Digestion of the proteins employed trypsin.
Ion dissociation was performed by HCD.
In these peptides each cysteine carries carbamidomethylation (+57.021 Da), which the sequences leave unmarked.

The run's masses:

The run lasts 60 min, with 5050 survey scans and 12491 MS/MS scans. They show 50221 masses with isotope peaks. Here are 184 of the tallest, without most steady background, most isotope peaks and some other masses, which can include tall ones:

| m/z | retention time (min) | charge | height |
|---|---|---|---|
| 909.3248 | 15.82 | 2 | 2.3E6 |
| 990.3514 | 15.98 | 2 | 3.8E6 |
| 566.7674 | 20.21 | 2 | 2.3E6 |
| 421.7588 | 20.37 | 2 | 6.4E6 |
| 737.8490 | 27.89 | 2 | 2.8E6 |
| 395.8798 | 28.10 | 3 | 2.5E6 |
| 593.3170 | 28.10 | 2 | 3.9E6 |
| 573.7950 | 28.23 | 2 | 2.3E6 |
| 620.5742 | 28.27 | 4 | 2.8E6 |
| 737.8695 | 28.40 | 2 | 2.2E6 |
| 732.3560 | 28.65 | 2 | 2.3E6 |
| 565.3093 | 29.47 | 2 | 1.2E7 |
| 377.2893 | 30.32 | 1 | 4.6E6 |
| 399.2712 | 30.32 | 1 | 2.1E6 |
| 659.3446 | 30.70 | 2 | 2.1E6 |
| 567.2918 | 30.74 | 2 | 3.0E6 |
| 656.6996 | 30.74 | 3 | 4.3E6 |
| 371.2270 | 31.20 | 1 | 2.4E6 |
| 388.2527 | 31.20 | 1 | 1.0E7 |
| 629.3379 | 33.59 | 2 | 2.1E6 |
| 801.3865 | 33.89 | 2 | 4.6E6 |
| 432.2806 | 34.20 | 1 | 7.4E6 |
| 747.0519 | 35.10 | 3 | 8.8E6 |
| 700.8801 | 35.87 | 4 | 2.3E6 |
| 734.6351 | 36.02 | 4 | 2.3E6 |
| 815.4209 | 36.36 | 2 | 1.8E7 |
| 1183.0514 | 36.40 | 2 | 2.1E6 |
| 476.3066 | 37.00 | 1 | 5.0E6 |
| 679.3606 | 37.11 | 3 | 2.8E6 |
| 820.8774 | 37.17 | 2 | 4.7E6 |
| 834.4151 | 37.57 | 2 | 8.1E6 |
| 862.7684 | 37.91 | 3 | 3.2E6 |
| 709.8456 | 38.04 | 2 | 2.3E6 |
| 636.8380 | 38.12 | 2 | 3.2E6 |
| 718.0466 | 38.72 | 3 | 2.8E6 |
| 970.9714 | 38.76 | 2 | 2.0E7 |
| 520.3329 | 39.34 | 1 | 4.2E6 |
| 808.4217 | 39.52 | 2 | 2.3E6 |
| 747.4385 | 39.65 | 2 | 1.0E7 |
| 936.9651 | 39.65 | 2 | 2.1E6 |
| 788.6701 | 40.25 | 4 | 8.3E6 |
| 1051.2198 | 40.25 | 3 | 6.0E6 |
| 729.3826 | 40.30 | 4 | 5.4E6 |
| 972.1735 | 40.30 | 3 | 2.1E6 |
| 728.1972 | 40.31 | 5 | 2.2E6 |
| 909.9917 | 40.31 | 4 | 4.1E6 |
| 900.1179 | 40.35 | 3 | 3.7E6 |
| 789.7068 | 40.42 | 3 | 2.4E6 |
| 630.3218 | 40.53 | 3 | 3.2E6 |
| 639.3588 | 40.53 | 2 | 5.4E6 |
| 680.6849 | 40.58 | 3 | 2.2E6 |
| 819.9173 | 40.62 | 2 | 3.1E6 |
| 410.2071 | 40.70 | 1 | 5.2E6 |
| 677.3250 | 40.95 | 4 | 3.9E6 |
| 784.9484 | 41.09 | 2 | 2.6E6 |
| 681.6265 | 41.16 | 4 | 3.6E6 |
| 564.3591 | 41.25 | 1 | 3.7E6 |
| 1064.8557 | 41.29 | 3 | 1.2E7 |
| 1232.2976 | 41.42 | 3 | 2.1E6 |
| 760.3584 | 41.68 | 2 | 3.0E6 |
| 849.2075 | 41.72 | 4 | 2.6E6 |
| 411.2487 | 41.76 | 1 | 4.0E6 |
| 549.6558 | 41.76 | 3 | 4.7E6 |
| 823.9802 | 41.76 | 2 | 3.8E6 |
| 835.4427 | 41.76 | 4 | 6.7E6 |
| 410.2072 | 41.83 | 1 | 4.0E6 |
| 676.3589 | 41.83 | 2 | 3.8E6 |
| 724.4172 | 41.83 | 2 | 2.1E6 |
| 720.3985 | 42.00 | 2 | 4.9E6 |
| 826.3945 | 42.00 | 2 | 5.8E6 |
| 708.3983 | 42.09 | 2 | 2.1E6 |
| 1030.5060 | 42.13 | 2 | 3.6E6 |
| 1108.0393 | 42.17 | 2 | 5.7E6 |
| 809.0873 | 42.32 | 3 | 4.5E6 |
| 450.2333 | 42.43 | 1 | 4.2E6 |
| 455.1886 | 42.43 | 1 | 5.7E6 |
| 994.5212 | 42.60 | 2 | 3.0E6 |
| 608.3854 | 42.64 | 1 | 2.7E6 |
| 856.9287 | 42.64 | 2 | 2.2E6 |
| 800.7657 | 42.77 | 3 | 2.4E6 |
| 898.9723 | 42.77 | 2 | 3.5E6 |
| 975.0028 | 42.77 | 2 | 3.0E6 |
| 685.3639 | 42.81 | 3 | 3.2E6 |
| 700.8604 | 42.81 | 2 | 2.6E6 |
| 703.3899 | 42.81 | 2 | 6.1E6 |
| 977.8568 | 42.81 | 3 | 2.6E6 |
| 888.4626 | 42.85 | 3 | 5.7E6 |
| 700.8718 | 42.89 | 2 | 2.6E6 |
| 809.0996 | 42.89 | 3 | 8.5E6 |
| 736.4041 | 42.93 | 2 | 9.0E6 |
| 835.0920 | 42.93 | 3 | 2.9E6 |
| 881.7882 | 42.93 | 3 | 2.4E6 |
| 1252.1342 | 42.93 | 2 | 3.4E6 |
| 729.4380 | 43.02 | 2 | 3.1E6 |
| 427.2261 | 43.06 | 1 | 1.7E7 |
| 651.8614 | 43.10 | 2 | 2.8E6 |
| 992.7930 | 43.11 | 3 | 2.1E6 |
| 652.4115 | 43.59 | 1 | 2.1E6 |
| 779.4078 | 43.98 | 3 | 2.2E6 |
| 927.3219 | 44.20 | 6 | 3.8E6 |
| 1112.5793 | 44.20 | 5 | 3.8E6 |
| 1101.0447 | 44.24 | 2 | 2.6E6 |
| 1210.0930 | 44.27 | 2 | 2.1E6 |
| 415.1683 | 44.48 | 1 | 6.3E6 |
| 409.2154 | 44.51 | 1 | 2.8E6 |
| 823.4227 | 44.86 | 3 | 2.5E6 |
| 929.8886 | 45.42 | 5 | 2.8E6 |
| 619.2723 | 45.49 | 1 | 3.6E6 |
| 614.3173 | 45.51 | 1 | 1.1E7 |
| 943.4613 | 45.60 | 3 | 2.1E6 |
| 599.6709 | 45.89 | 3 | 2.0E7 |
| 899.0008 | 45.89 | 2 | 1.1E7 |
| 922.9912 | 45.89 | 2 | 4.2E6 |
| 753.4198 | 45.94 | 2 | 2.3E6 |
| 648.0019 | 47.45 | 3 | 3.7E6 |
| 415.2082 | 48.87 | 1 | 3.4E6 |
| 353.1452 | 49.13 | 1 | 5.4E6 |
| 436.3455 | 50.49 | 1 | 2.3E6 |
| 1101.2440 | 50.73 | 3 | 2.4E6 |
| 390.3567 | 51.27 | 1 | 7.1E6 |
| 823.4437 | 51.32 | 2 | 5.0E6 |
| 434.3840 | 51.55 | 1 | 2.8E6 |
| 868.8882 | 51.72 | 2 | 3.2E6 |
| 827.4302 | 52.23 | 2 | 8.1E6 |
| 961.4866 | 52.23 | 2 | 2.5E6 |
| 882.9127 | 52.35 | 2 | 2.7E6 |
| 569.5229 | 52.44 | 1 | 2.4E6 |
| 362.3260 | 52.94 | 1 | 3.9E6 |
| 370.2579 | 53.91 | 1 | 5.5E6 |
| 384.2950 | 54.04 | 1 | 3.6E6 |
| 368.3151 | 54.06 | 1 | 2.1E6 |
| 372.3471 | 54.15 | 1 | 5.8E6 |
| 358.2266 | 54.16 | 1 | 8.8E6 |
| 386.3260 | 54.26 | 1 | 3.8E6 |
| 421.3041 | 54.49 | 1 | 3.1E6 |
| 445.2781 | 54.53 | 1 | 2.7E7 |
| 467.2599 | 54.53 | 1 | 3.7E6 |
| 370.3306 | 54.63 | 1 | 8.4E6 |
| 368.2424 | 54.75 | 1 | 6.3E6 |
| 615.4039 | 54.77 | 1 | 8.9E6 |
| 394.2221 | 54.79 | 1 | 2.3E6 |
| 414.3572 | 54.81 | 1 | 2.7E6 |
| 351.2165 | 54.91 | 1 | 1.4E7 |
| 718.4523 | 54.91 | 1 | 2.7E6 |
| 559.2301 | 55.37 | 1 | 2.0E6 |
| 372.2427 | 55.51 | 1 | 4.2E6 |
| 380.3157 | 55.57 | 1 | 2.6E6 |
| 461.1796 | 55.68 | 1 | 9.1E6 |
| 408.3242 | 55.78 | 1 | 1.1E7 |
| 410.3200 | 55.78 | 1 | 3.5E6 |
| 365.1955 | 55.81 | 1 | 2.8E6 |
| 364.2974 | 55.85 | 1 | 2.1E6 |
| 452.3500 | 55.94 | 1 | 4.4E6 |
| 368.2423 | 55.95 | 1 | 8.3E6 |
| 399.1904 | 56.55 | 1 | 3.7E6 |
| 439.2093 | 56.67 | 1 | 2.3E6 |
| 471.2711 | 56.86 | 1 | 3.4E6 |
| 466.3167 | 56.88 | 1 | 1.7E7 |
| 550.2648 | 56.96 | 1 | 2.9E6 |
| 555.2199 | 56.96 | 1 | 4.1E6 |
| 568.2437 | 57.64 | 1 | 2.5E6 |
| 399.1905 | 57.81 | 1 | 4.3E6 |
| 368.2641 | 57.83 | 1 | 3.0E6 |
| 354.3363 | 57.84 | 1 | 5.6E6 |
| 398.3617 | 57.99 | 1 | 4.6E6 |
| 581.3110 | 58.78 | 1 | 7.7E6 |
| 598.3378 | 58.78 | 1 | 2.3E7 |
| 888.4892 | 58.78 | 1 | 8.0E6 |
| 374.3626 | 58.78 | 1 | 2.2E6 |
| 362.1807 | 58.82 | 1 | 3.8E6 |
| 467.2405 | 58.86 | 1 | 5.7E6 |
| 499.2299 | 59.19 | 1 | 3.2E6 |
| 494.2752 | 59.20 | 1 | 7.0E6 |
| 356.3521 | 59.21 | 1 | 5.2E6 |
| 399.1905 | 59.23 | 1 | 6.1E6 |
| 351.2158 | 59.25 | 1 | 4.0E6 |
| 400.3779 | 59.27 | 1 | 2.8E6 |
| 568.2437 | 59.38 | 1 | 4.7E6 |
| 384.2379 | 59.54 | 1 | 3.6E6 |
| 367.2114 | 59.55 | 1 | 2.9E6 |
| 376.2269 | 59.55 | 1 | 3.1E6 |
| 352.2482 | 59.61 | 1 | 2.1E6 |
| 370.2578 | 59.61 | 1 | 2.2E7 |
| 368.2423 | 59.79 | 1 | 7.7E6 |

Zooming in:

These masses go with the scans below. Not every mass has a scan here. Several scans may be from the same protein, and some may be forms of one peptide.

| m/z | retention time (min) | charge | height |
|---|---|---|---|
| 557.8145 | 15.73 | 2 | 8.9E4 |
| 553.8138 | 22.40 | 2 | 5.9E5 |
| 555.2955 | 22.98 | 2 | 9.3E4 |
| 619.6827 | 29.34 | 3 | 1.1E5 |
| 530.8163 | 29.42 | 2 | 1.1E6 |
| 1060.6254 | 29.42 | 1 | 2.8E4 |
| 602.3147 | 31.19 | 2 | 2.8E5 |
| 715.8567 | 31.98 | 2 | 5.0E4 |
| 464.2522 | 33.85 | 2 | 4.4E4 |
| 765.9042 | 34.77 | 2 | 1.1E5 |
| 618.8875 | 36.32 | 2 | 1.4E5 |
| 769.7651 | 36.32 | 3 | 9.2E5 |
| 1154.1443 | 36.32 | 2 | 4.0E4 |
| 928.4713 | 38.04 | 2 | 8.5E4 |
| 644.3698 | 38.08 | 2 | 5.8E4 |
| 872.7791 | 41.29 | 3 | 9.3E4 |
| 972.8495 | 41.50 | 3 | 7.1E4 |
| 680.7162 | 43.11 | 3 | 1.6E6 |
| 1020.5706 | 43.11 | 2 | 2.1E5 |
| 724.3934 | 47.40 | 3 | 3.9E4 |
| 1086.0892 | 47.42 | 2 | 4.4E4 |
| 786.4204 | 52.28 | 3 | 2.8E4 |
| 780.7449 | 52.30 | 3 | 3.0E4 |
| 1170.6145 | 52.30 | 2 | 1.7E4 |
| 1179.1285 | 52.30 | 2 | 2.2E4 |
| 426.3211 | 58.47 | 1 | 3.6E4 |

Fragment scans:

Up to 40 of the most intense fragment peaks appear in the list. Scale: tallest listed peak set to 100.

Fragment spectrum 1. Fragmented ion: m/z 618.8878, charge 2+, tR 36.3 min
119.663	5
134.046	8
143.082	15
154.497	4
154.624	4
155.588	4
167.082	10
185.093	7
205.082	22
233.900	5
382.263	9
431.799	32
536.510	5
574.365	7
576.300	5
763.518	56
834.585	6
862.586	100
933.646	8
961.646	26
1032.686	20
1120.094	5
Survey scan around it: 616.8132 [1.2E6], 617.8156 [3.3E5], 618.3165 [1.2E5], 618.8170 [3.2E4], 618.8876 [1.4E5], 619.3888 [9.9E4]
Peaks accounted for: [(862.586, "b8"), (763.518, "b7"), (431.799, "b8^2+"), (961.646, "b9"), (205.082, "y2"), (1032.686, "b10"), (143.082, "internal-AA"), (382.263, "b7^2+"), (134.046, "y1")]
Suggested sequence: LLRPALVVVAAD
ID confidence: highly likely, 90%
Other possibilities: none

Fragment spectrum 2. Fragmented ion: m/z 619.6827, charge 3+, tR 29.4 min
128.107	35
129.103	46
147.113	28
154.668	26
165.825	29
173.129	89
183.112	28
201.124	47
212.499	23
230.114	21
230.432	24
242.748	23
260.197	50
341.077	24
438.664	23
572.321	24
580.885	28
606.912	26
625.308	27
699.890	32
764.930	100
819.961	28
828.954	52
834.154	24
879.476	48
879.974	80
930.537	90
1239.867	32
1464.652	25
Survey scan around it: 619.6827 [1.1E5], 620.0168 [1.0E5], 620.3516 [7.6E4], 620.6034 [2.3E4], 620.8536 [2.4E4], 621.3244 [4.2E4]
Peaks accounted for: [(764.930, "y13^2+"), (930.537, "y8"), (173.129, "a2"), (879.974, "y15^2+ isotope"), (828.954, "y14^2+"), (260.197, "y2"), (879.476, "y15^2+"), (201.124, "b2"), (129.103, "y1-18"), (699.890, "y12-17^2+"), (147.113, "y1"), (819.961, "y14-18^2+"), (183.112, "b2-18"), (230.114, "internal-TQ")]
Suggested sequence: VTQLENNKSELEIVLK
ID confidence: highly likely, 90%
Other possibilities: none

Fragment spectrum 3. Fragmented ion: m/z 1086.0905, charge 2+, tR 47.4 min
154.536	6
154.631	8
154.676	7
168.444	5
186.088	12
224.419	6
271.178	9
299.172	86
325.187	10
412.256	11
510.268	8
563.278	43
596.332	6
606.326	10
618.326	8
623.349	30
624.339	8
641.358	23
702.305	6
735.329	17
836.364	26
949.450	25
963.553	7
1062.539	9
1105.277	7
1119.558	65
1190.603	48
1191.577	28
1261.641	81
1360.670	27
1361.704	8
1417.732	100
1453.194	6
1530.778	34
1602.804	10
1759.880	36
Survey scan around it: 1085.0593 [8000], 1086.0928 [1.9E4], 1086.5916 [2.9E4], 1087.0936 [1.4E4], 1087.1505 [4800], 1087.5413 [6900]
Peaks accounted for: [(1417.732, "y15"), (299.172, "b3"), (1261.641, "y13"), (1119.558, "y11"), (1190.603, "y12"), (563.278, "y5"), (623.349, "b7-18"), (641.358, "b7"), (735.329, "y7"), (186.088, "b2"), (412.256, "b4"), (1062.539, "y10"), (271.178, "a3"), (624.339, "b7-17")]
Suggested sequence: NALIGTAIGVAAGLLTGDSATER
ID confidence: almost certain, 99%
Other possibilities: none

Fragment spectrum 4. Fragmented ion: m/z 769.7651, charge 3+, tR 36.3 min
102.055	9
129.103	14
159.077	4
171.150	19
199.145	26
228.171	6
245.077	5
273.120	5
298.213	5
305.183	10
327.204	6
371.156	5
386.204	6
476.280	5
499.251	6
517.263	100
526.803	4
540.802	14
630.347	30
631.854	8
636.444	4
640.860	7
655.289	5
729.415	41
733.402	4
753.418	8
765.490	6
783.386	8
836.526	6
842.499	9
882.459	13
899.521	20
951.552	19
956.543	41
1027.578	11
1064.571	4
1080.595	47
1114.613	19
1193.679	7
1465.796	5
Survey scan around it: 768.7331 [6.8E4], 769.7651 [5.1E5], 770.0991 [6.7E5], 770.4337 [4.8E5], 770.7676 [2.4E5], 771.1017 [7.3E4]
Peaks accounted for: [(517.263, "y5"), (1080.595, "b10"), (956.543, "y10"), (729.415, "y7"), (630.347, "y6"), (199.145, "b2"), (899.521, "y9"), (1114.613, "y12"), (951.552, "b9"), (171.150, "a2"), (129.103, "y1-18"), (540.802, "b10^2+"), (1027.578, "y11"), (305.183, "y3"), (102.055, "imm(E)"), (842.499, "y8"), (631.854, "b12-18^2+"), (1193.679, "b11"), (640.860, "b12^2+"), (765.490, "b7"), (228.171, "internal-VK"), (327.204, "internal-GGIV"), (836.526, "b8"), (499.251, "y5-18"), (371.156, "internal-PDSA"), (476.280, "b9^2+"), (1465.796, "b15"), (298.213, "b3"), (273.120, "internal-SAGG"), (245.077, "internal-DE"), (733.402, "b15^2+"), (159.077, "internal-SA"), (636.444, "b6")]
Suggested sequence: VVVKPIEADEISAGGIVIPDSAK
ID confidence: almost certain, 99%
Other possibilities: none

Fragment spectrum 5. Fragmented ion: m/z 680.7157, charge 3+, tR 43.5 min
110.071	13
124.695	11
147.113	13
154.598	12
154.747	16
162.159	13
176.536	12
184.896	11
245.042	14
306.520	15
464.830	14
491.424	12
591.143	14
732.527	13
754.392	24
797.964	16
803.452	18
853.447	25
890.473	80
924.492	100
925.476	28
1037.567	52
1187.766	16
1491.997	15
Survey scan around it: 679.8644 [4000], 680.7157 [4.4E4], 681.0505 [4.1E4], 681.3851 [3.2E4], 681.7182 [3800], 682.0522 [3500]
Peaks accounted for: [(924.492, "b9"), (890.473, "y8"), (1037.567, "b10"), (853.447, "b8"), (754.392, "b7"), (803.452, "y7"), (147.113, "y1")]
Suggested sequence: SNLRPDAVAILSEATEILK
ID confidence: highly likely, 90%
Other possibilities: none

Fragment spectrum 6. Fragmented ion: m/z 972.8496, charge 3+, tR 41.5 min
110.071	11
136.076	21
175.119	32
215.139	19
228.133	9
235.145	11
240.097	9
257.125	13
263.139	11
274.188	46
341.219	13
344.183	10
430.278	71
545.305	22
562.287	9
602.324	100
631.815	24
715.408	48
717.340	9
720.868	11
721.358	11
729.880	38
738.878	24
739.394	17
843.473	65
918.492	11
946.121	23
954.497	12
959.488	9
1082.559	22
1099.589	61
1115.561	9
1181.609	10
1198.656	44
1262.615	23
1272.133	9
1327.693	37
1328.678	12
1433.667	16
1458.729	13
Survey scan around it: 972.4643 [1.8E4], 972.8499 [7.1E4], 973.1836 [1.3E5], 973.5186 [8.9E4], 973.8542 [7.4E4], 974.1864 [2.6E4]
Peaks accounted for: [(602.324, "y6"), (430.278, "y4"), (843.473, "y8"), (1099.589, "y10"), (715.408, "y7"), (274.188, "y2"), (1198.656, "y11"), (729.880, "b13-18^2+"), (1327.693, "y12"), (175.119, "y1"), (738.878, "b13^2+"), (631.815, "b11^2+"), (1262.615, "b11"), (545.305, "y5"), (1082.559, "y10-17"), (136.076, "imm(Y)"), (215.139, "internal-IT"), (257.125, "internal-QQ"), (1458.729, "b13-18"), (954.497, "y9-17"), (263.139, "b2"), (918.492, "b8"), (235.145, "a2"), (344.183, "internal-TEI"), (228.133, "internal-VQ"), (1115.561, "b10-18"), (562.287, "b5")]
Suggested sequence: VYDALKVENTEITLEVQQQLGDGVVR
ID confidence: almost certain, 99%
Other possibilities: none

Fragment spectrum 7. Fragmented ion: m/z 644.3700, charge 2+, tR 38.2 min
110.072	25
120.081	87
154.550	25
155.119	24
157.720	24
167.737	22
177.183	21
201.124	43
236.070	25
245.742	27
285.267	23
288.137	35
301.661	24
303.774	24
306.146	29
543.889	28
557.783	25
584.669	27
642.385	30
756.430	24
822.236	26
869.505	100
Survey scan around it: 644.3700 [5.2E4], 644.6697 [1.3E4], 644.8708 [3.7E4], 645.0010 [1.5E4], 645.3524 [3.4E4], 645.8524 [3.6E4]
Peaks accounted for: [(869.505, "y8"), (120.081, "imm(F)"), (288.137, "b3-18"), (642.385, "y6"), (306.146, "b3"), (756.430, "y7")]
Suggested sequence: GTFIINPEGVIK
ID confidence: highly likely, 90%
Other possibilities: none

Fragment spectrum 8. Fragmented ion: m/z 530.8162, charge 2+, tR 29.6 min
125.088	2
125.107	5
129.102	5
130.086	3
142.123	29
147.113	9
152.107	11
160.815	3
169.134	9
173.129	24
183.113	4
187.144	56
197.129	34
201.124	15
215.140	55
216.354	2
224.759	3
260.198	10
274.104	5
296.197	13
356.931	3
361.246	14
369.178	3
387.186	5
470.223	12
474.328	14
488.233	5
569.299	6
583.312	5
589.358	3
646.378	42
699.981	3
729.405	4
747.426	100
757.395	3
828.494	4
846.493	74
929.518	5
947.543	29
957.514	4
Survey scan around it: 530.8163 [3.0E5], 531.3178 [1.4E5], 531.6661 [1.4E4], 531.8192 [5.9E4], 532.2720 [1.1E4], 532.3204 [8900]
Peaks accounted for: [(747.426, "y7"), (846.493, "y8"), (187.144, "a2"), (215.140, "b2"), (646.378, "y6"), (197.129, "b2-18"), (947.543, "y9"), (173.129, "internal-TV-28"), (201.124, "internal-TV"), (361.246, "y3"), (474.328, "y4"), (296.197, "b3-18"), (260.198, "y2"), (147.113, "y1"), (569.299, "b6-18"), (274.104, "internal-TGD"), (387.186, "internal-TGDL"), (129.102, "y1-18"), (183.113, "internal-TV-18"), (828.494, "y8-18"), (589.358, "y5"), (130.086, "y1-17")]
Suggested sequence: LTVTGDLTIK
ID confidence: almost certain, 99%
Other possibilities: none

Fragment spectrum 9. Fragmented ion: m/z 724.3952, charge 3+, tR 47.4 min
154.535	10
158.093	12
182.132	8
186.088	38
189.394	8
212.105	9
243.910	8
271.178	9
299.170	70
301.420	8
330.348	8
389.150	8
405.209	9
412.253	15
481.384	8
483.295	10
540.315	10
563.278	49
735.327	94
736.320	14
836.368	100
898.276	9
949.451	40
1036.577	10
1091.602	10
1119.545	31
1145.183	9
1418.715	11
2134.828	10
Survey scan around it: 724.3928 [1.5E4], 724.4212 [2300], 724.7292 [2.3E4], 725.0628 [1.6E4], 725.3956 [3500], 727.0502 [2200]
Same neutral mass as scan 3, in a different charge state and at about the same time. Shared peaks include that scan's b2, b3, b4, y5, y7 and y11.
Peaks accounted for: [(836.368, "y8"), (735.327, "y7"), (299.170, "b3"), (563.278, "y5"), (949.451, "y9"), (186.088, "b2"), (1119.545, "y11"), (412.253, "b4"), (158.093, "a2"), (1091.602, "b13-18"), (271.178, "a3"), (405.209, "y3")]
Suggested sequence: NALIGTAIGVAAGLLTGDSATER
ID confidence: highly likely, 90%
Other possibilities: none

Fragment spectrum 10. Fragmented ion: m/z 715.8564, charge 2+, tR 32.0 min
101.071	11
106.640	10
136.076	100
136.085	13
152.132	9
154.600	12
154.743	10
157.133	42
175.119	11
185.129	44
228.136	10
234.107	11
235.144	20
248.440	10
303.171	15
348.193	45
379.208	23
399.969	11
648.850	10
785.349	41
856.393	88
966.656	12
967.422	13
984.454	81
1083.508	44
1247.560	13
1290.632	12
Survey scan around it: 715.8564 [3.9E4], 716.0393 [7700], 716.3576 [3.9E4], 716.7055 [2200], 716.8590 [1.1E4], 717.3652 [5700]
Peaks accounted for: [(136.076, "imm(Y)"), (856.393, "y7"), (984.454, "y8"), (348.193, "b3"), (185.129, "b2"), (1083.508, "y9"), (157.133, "a2"), (785.349, "y6"), (379.208, "y3"), (967.422, "y8-17"), (101.071, "imm(Q)"), (175.119, "y1"), (228.136, "internal-VQ")]
Suggested sequence: AIYVQAQYDFGR
ID confidence: almost certain, 99%
Other possibilities: none

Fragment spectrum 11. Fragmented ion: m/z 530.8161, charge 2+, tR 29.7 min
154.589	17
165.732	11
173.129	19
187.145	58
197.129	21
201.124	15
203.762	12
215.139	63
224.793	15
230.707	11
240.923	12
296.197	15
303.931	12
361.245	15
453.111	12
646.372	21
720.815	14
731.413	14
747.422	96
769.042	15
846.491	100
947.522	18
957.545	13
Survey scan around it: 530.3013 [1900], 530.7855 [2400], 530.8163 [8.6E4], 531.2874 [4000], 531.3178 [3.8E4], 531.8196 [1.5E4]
Same precursor as scan 8 and at about the same time. Shared peaks include scan 8's b2, y3, y6, y7, y8 and y9.
Peaks accounted for: [(846.491, "y8"), (747.422, "y7"), (215.139, "b2"), (187.145, "a2"), (646.372, "y6"), (197.129, "b2-18"), (173.129, "internal-TV-28"), (947.522, "y9"), (201.124, "internal-TV"), (361.245, "y3"), (296.197, "b3-18")]
Suggested sequence: LTVTGDLTIK
ID confidence: almost certain, 99%
Other possibilities: none

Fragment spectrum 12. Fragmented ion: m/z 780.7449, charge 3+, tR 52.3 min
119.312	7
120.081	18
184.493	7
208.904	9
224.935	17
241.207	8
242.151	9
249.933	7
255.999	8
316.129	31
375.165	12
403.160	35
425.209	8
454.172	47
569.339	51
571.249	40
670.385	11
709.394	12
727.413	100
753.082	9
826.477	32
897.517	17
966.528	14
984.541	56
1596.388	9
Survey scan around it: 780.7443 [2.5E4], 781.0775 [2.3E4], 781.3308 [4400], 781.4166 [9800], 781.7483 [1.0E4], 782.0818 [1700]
Peaks accounted for: [(727.413, "y7"), (984.541, "y10"), (569.339, "y5"), (571.249, "b6-18"), (403.160, "b4"), (826.477, "y8"), (316.129, "b3"), (120.081, "imm(F)"), (897.517, "y9"), (966.528, "y10-18"), (709.394, "y7-18"), (375.165, "a4"), (670.385, "y6"), (242.151, "internal-LQ")]
Suggested sequence: (-17.03)-QGFSSVADILQNISAVGTPPISR
ID confidence: highly likely, 90%
Other possibilities: none

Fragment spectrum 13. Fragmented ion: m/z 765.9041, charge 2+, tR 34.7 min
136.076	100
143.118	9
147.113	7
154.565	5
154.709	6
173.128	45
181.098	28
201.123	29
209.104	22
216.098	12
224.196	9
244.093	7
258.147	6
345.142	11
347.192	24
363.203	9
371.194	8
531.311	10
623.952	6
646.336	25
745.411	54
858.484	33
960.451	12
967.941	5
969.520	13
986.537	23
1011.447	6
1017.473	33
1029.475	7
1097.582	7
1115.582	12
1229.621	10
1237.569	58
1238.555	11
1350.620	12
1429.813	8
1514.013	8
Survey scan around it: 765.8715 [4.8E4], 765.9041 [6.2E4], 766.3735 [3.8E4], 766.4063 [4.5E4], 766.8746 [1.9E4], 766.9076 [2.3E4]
Peaks accounted for: [(745.411, "y7"), (173.128, "a2"), (858.484, "y8"), (201.123, "b2"), (646.336, "y6"), (347.192, "y3"), (986.537, "y9"), (969.520, "y9-17"), (1115.582, "y10"), (216.098, "internal-TN"), (1229.621, "y11"), (531.311, "y5"), (244.093, "internal-NE"), (1097.582, "y10-18"), (147.113, "y1"), (258.147, "y2-18")]
Suggested sequence: SLTNEQIVDAIAEK
ID confidence: almost certain, 99%
Other possibilities: none

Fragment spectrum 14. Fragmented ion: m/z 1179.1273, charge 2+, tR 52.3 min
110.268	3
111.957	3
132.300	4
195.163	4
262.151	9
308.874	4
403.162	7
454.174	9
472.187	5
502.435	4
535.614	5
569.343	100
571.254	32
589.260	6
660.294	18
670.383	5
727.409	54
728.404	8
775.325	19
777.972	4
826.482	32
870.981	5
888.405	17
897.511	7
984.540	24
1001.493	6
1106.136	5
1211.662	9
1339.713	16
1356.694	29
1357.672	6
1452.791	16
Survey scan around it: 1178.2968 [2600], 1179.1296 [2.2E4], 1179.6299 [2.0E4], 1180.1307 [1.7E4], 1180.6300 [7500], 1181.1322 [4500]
Against scan 12, this peptide measures about 17.03 Da heavier. The peaks in common include scan 12's y5, y6, y7, y8, y9 and y10.
Peaks accounted for: [(569.343, "y5"), (727.409, "y7"), (826.482, "y8"), (1356.694, "b13-17"), (984.540, "y10"), (775.325, "b8-17"), (660.294, "b7-17"), (888.405, "b9-17"), (1452.791, "y14"), (1339.713, "y13"), (1211.662, "y12"), (262.151, "y2"), (403.162, "b4-17"), (897.511, "y9"), (589.260, "b6-17"), (1001.493, "b10-17"), (670.383, "y6")]
Suggested sequence: QGFSSVADILQNISAVGTPPISR
ID confidence: highly likely, 90%
Other possibilities: none

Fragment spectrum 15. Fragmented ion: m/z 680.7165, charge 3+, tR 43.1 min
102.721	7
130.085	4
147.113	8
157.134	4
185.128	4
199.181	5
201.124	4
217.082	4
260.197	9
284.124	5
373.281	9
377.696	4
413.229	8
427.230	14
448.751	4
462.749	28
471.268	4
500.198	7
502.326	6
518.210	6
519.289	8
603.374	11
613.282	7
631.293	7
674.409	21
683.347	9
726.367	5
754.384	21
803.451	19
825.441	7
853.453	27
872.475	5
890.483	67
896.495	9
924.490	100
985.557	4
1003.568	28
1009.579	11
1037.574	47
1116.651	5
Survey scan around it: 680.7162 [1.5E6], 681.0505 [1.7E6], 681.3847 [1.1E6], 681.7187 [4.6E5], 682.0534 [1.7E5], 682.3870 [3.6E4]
The same precursor as scan 5 and at about the same time. Shared peaks include scan 5's b7, b8, b9, b10, y1, y7 and y8.
Peaks accounted for: [(924.490, "b9"), (890.483, "y8"), (1037.574, "b10"), (1003.568, "y9"), (462.749, "b9^2+"), (853.453, "b8"), (754.384, "b7"), (674.409, "y6"), (803.451, "y7"), (427.230, "b8^2+"), (603.374, "y5"), (1009.579, "a10"), (260.197, "y2"), (896.495, "a9"), (373.281, "y3"), (683.347, "b6"), (519.289, "b10^2+"), (147.113, "y1"), (502.326, "y4"), (872.475, "y8-18"), (284.124, "internal-PDA"), (1116.651, "y10"), (157.134, "internal-AI-28"), (201.124, "internal-LS"), (471.268, "b4"), (217.082, "internal-SE"), (985.557, "y9-18"), (130.085, "y1-17"), (377.696, "b7^2+"), (185.128, "internal-AI")]
Suggested sequence: SNLRPDAVAILSEATEILK
ID confidence: almost certain, 99%
Other possibilities: none

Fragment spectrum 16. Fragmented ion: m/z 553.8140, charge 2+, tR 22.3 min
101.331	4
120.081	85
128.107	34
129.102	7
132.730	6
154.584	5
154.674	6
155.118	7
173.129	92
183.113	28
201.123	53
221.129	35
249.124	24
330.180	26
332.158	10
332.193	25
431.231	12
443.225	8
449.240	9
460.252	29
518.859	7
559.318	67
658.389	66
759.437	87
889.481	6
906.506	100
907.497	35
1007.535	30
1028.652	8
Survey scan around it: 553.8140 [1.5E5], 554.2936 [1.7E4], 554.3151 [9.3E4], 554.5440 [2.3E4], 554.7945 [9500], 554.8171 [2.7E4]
Peaks accounted for: [(906.506, "y8"), (173.129, "a2"), (759.437, "y7"), (120.081, "imm(F)"), (559.318, "y5"), (658.389, "y6"), (201.123, "b2"), (221.129, "internal-TF-28"), (460.252, "y4"), (183.113, "b2-18"), (330.180, "b3-18"), (332.193, "y3"), (249.124, "internal-TF"), (431.231, "b4-18"), (449.240, "b4"), (443.225, "y4-17"), (129.102, "y1-18"), (889.481, "y8-17")]
Suggested sequence: VTFTVVQGQK
ID confidence: almost certain, 99%
Other possibilities: none

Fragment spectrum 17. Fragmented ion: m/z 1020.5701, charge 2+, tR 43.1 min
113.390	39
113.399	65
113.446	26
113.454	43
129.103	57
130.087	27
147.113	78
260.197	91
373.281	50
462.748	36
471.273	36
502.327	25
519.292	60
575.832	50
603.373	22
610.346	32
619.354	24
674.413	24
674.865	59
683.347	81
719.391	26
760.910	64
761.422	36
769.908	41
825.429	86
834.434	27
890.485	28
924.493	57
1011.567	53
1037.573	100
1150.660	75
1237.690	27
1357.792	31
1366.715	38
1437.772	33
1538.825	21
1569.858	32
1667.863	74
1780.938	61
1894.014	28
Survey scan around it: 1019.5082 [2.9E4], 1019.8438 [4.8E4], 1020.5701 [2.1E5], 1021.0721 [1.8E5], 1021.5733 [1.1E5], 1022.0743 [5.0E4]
Same neutral mass as scan 5, at another charge and at about the same time. The peaks in common include scan 5's b9, b10, y1 and y8.
Peaks accounted for: [(1037.573, "b10"), (260.197, "y2"), (825.429, "b16-18^2+"), (683.347, "b6"), (147.113, "y1"), (1150.660, "b11"), (1667.863, "b16"), (760.910, "b15-18^2+"), (1780.938, "b17"), (519.292, "b10^2+"), (674.865, "b13-18^2+"), (924.493, "b9"), (129.103, "y1-18"), (1011.567, "p-18^2+"), (373.281, "y3"), (575.832, "b11^2+"), (769.908, "b15^2+"), (462.748, "b9^2+"), (471.273, "b4"), (1437.772, "b14"), (1569.858, "y15"), (610.346, "b12-18^2+"), (1357.792, "y13"), (890.485, "y8"), (1894.014, "b18"), (130.087, "y1-17"), (1237.690, "b12"), (834.434, "b16^2+"), (719.391, "b14^2+"), (502.327, "y4"), (619.354, "b12^2+"), (674.413, "y6"), (603.373, "y5"), (1538.825, "b15")]
Suggested sequence: SNLRPDAVAILSEATEILK
ID confidence: highly likely, 95%
Other possibilities: SNLRPDAAVILSEATEILK, less likely, 5%
The order of two neighbouring residues is in doubt.

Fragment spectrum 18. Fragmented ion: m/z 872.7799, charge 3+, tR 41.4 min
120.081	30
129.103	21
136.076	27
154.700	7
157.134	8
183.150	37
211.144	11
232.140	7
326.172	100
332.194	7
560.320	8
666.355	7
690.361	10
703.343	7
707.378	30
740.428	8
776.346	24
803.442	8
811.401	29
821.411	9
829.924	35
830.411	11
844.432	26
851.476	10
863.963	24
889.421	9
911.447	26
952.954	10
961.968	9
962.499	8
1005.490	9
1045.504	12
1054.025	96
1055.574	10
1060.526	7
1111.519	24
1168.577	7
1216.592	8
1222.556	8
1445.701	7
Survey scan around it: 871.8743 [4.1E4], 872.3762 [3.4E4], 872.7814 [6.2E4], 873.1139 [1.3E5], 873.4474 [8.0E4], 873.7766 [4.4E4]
Peaks accounted for: [(1054.025, "y20^2+"), (829.924, "y16^2+"), (707.378, "y7"), (120.081, "imm(F)"), (811.401, "y23^3+"), (136.076, "imm(Y)"), (844.432, "y8"), (911.447, "y17^2+"), (1111.519, "y21^2+"), (1045.504, "y20-17^2+"), (211.144, "internal-PL"), (952.954, "y18-18^2+"), (690.361, "y7-17"), (961.968, "y18^2+"), (821.411, "y16-17^2+"), (1005.490, "y19^2+"), (560.320, "y6"), (157.134, "a2"), (1216.592, "y23^2+"), (232.140, "y2"), (1445.701, "y13"), (666.355, "y12^2+")]
Suggested sequence: IAPLDPSTYGGVNYNPLHFSGAIGR
ID confidence: almost certain, 99%
Other possibilities: none

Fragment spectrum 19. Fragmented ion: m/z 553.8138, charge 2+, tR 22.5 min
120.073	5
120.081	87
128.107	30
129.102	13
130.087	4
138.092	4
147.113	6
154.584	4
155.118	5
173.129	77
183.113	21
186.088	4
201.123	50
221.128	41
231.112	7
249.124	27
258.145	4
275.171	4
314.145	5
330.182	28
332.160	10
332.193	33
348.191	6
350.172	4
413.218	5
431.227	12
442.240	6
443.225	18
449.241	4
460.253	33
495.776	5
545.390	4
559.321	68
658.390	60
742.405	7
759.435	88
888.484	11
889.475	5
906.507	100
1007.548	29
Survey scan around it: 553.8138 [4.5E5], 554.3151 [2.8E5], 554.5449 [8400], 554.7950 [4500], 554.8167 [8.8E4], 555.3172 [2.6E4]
Same precursor as scan 16 and at about the same time. Recurring here: scan 16's b2, b4, y3, y4, y5, y6, y7 and y8.
Peaks accounted for: [(906.507, "y8"), (759.435, "y7"), (120.081, "imm(F)"), (173.129, "a2"), (559.321, "y5"), (658.390, "y6"), (201.123, "b2"), (221.128, "internal-TF-28"), (460.253, "y4"), (332.193, "y3"), (1007.548, "y9"), (330.182, "b3-18"), (249.124, "internal-TF"), (183.113, "b2-18"), (443.225, "y4-17"), (129.102, "y1-18"), (431.227, "b4-18"), (888.484, "y8-18"), (332.160, "internal-TFT-18"), (742.405, "y7-17"), (231.112, "internal-TF-18"), (147.113, "y1"), (348.191, "b3"), (442.240, "y4-18"), (889.475, "y8-17"), (314.145, "internal-QGQ"), (130.087, "y1-17"), (449.241, "b4"), (275.171, "y2"), (350.172, "internal-TFT"), (258.145, "y2-17"), (186.088, "internal-QG")]
Suggested sequence: VTFTVVQGQK
ID confidence: almost certain, 99%
Other possibilities: none

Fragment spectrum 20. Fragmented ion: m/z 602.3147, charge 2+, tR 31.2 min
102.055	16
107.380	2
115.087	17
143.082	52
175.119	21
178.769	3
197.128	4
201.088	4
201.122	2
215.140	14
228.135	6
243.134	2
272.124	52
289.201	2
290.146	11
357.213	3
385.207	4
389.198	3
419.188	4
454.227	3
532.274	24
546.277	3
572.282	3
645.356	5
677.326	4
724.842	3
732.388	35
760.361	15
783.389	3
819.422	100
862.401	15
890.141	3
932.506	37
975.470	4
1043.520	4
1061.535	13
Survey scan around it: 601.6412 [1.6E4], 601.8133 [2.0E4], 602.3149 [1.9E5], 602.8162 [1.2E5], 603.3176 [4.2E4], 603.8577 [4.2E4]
Peaks accounted for: [(819.422, "y7"), (272.124, "b3"), (143.082, "b2"), (932.506, "y8"), (115.087, "a2"), (102.055, "imm(E)"), (215.140, "internal-Q(+0.98)I-28"), (201.088, "internal-AQ(+0.98)"), (385.207, "b4"), (357.213, "a4"), (243.134, "internal-Q(+0.98)I")]
Suggested sequence: AAQ(+0.98)IEQTGEKK
ID confidence: less likely, 35%
Other possibilities: something else, more likely than not, 65%

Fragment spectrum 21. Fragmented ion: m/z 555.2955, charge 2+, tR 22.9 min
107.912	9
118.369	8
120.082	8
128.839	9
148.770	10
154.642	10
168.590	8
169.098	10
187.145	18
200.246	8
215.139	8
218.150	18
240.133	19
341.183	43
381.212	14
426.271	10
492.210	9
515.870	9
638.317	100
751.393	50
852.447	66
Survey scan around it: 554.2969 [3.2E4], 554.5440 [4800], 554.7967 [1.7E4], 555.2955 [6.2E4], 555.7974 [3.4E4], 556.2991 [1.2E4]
Peaks accounted for: [(638.317, "y6"), (852.447, "y8"), (751.393, "y7"), (341.183, "b4-18"), (240.133, "b3-18"), (218.150, "y2"), (187.145, "internal-LT-28"), (381.212, "y3"), (215.139, "internal-LT")]
Suggested sequence: GSLTIGAEYAK
ID confidence: almost certain, 99%
Other possibilities: none

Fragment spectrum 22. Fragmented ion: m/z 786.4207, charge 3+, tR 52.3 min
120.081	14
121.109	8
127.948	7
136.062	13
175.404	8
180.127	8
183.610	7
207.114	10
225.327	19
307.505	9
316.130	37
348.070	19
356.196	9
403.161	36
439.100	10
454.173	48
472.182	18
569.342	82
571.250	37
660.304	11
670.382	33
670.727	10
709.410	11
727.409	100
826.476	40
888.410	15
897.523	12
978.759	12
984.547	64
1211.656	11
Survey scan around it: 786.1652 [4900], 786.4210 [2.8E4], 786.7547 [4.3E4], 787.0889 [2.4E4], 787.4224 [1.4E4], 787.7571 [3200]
Same neutral mass as scan 14, at another charge and at about the same time. Shared peaks include that scan's y5, y6, y7, y8, y9, y10 and y12.
Peaks accounted for: [(727.409, "y7"), (569.342, "y5"), (984.547, "y10"), (826.476, "y8"), (316.130, "b3-17"), (403.161, "b4-17"), (670.382, "y6"), (888.410, "b9-17"), (120.081, "imm(F)"), (897.523, "y9"), (1211.656, "y12"), (709.410, "y7-18"), (660.304, "b7-17")]
Suggested sequence: QGFSSVADILQNISAVGTPPISR
ID confidence: highly likely, 90%
Other possibilities: none

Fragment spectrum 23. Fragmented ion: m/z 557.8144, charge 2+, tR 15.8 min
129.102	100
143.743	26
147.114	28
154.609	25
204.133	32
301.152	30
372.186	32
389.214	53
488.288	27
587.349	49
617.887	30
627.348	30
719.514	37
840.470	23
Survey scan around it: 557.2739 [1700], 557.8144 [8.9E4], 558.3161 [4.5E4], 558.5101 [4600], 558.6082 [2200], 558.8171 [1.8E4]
Peaks accounted for: [(129.102, "y1-18"), (389.214, "y4"), (587.349, "y6"), (372.186, "y4-17"), (204.133, "y2"), (627.348, "b6"), (301.152, "b3"), (147.114, "y1"), (488.288, "y5"), (840.470, "b8")]
Suggested sequence: KGDQVVVNAGK
ID confidence: almost certain, 99%
Other possibilities: none

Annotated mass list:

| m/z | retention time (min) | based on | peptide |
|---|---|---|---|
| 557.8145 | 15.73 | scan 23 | KGDQVVVNAGK |
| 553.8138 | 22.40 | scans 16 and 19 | VTFTVVQGQK |
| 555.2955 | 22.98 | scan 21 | GSLTIGAEYAK |
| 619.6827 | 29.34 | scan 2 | VTQLENNKSELEIVLK |
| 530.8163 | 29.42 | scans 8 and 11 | LTVTGDLTIK |
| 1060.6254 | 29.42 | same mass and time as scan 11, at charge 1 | LTVTGDLTIK |
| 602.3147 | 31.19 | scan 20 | AAQ(+0.98)IEQTGEKK (only a guess) |
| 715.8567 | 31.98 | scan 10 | AIYVQAQYDFGR |
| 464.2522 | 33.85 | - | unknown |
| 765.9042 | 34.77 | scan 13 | SLTNEQIVDAIAEK |
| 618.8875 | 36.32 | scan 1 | LLRPALVVVAAD |
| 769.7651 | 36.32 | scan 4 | VVVKPIEADEISAGGIVIPDSAK |
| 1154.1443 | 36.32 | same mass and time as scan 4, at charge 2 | VVVKPIEADEISAGGIVIPDSAK |
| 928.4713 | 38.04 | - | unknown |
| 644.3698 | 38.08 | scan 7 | GTFIINPEGVIK |
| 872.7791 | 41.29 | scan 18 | IAPLDPSTYGGVNYNPLHFSGAIGR |
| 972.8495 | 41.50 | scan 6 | VYDALKVENTEITLEVQQQLGDGVVR |
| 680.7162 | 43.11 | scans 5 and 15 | SNLRPDAVAILSEATEILK |
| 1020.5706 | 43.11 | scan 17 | SNLRPDAVAILSEATEILK |
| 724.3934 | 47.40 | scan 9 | NALIGTAIGVAAGLLTGDSATER |
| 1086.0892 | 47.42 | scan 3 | NALIGTAIGVAAGLLTGDSATER |
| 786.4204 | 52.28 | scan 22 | QGFSSVADILQNISAVGTPPISR |
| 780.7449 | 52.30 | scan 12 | (-17.03)-QGFSSVADILQNISAVGTPPISR |
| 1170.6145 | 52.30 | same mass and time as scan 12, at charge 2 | (-17.03)-QGFSSVADILQNISAVGTPPISR |
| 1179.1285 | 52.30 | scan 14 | QGFSSVADILQNISAVGTPPISR |
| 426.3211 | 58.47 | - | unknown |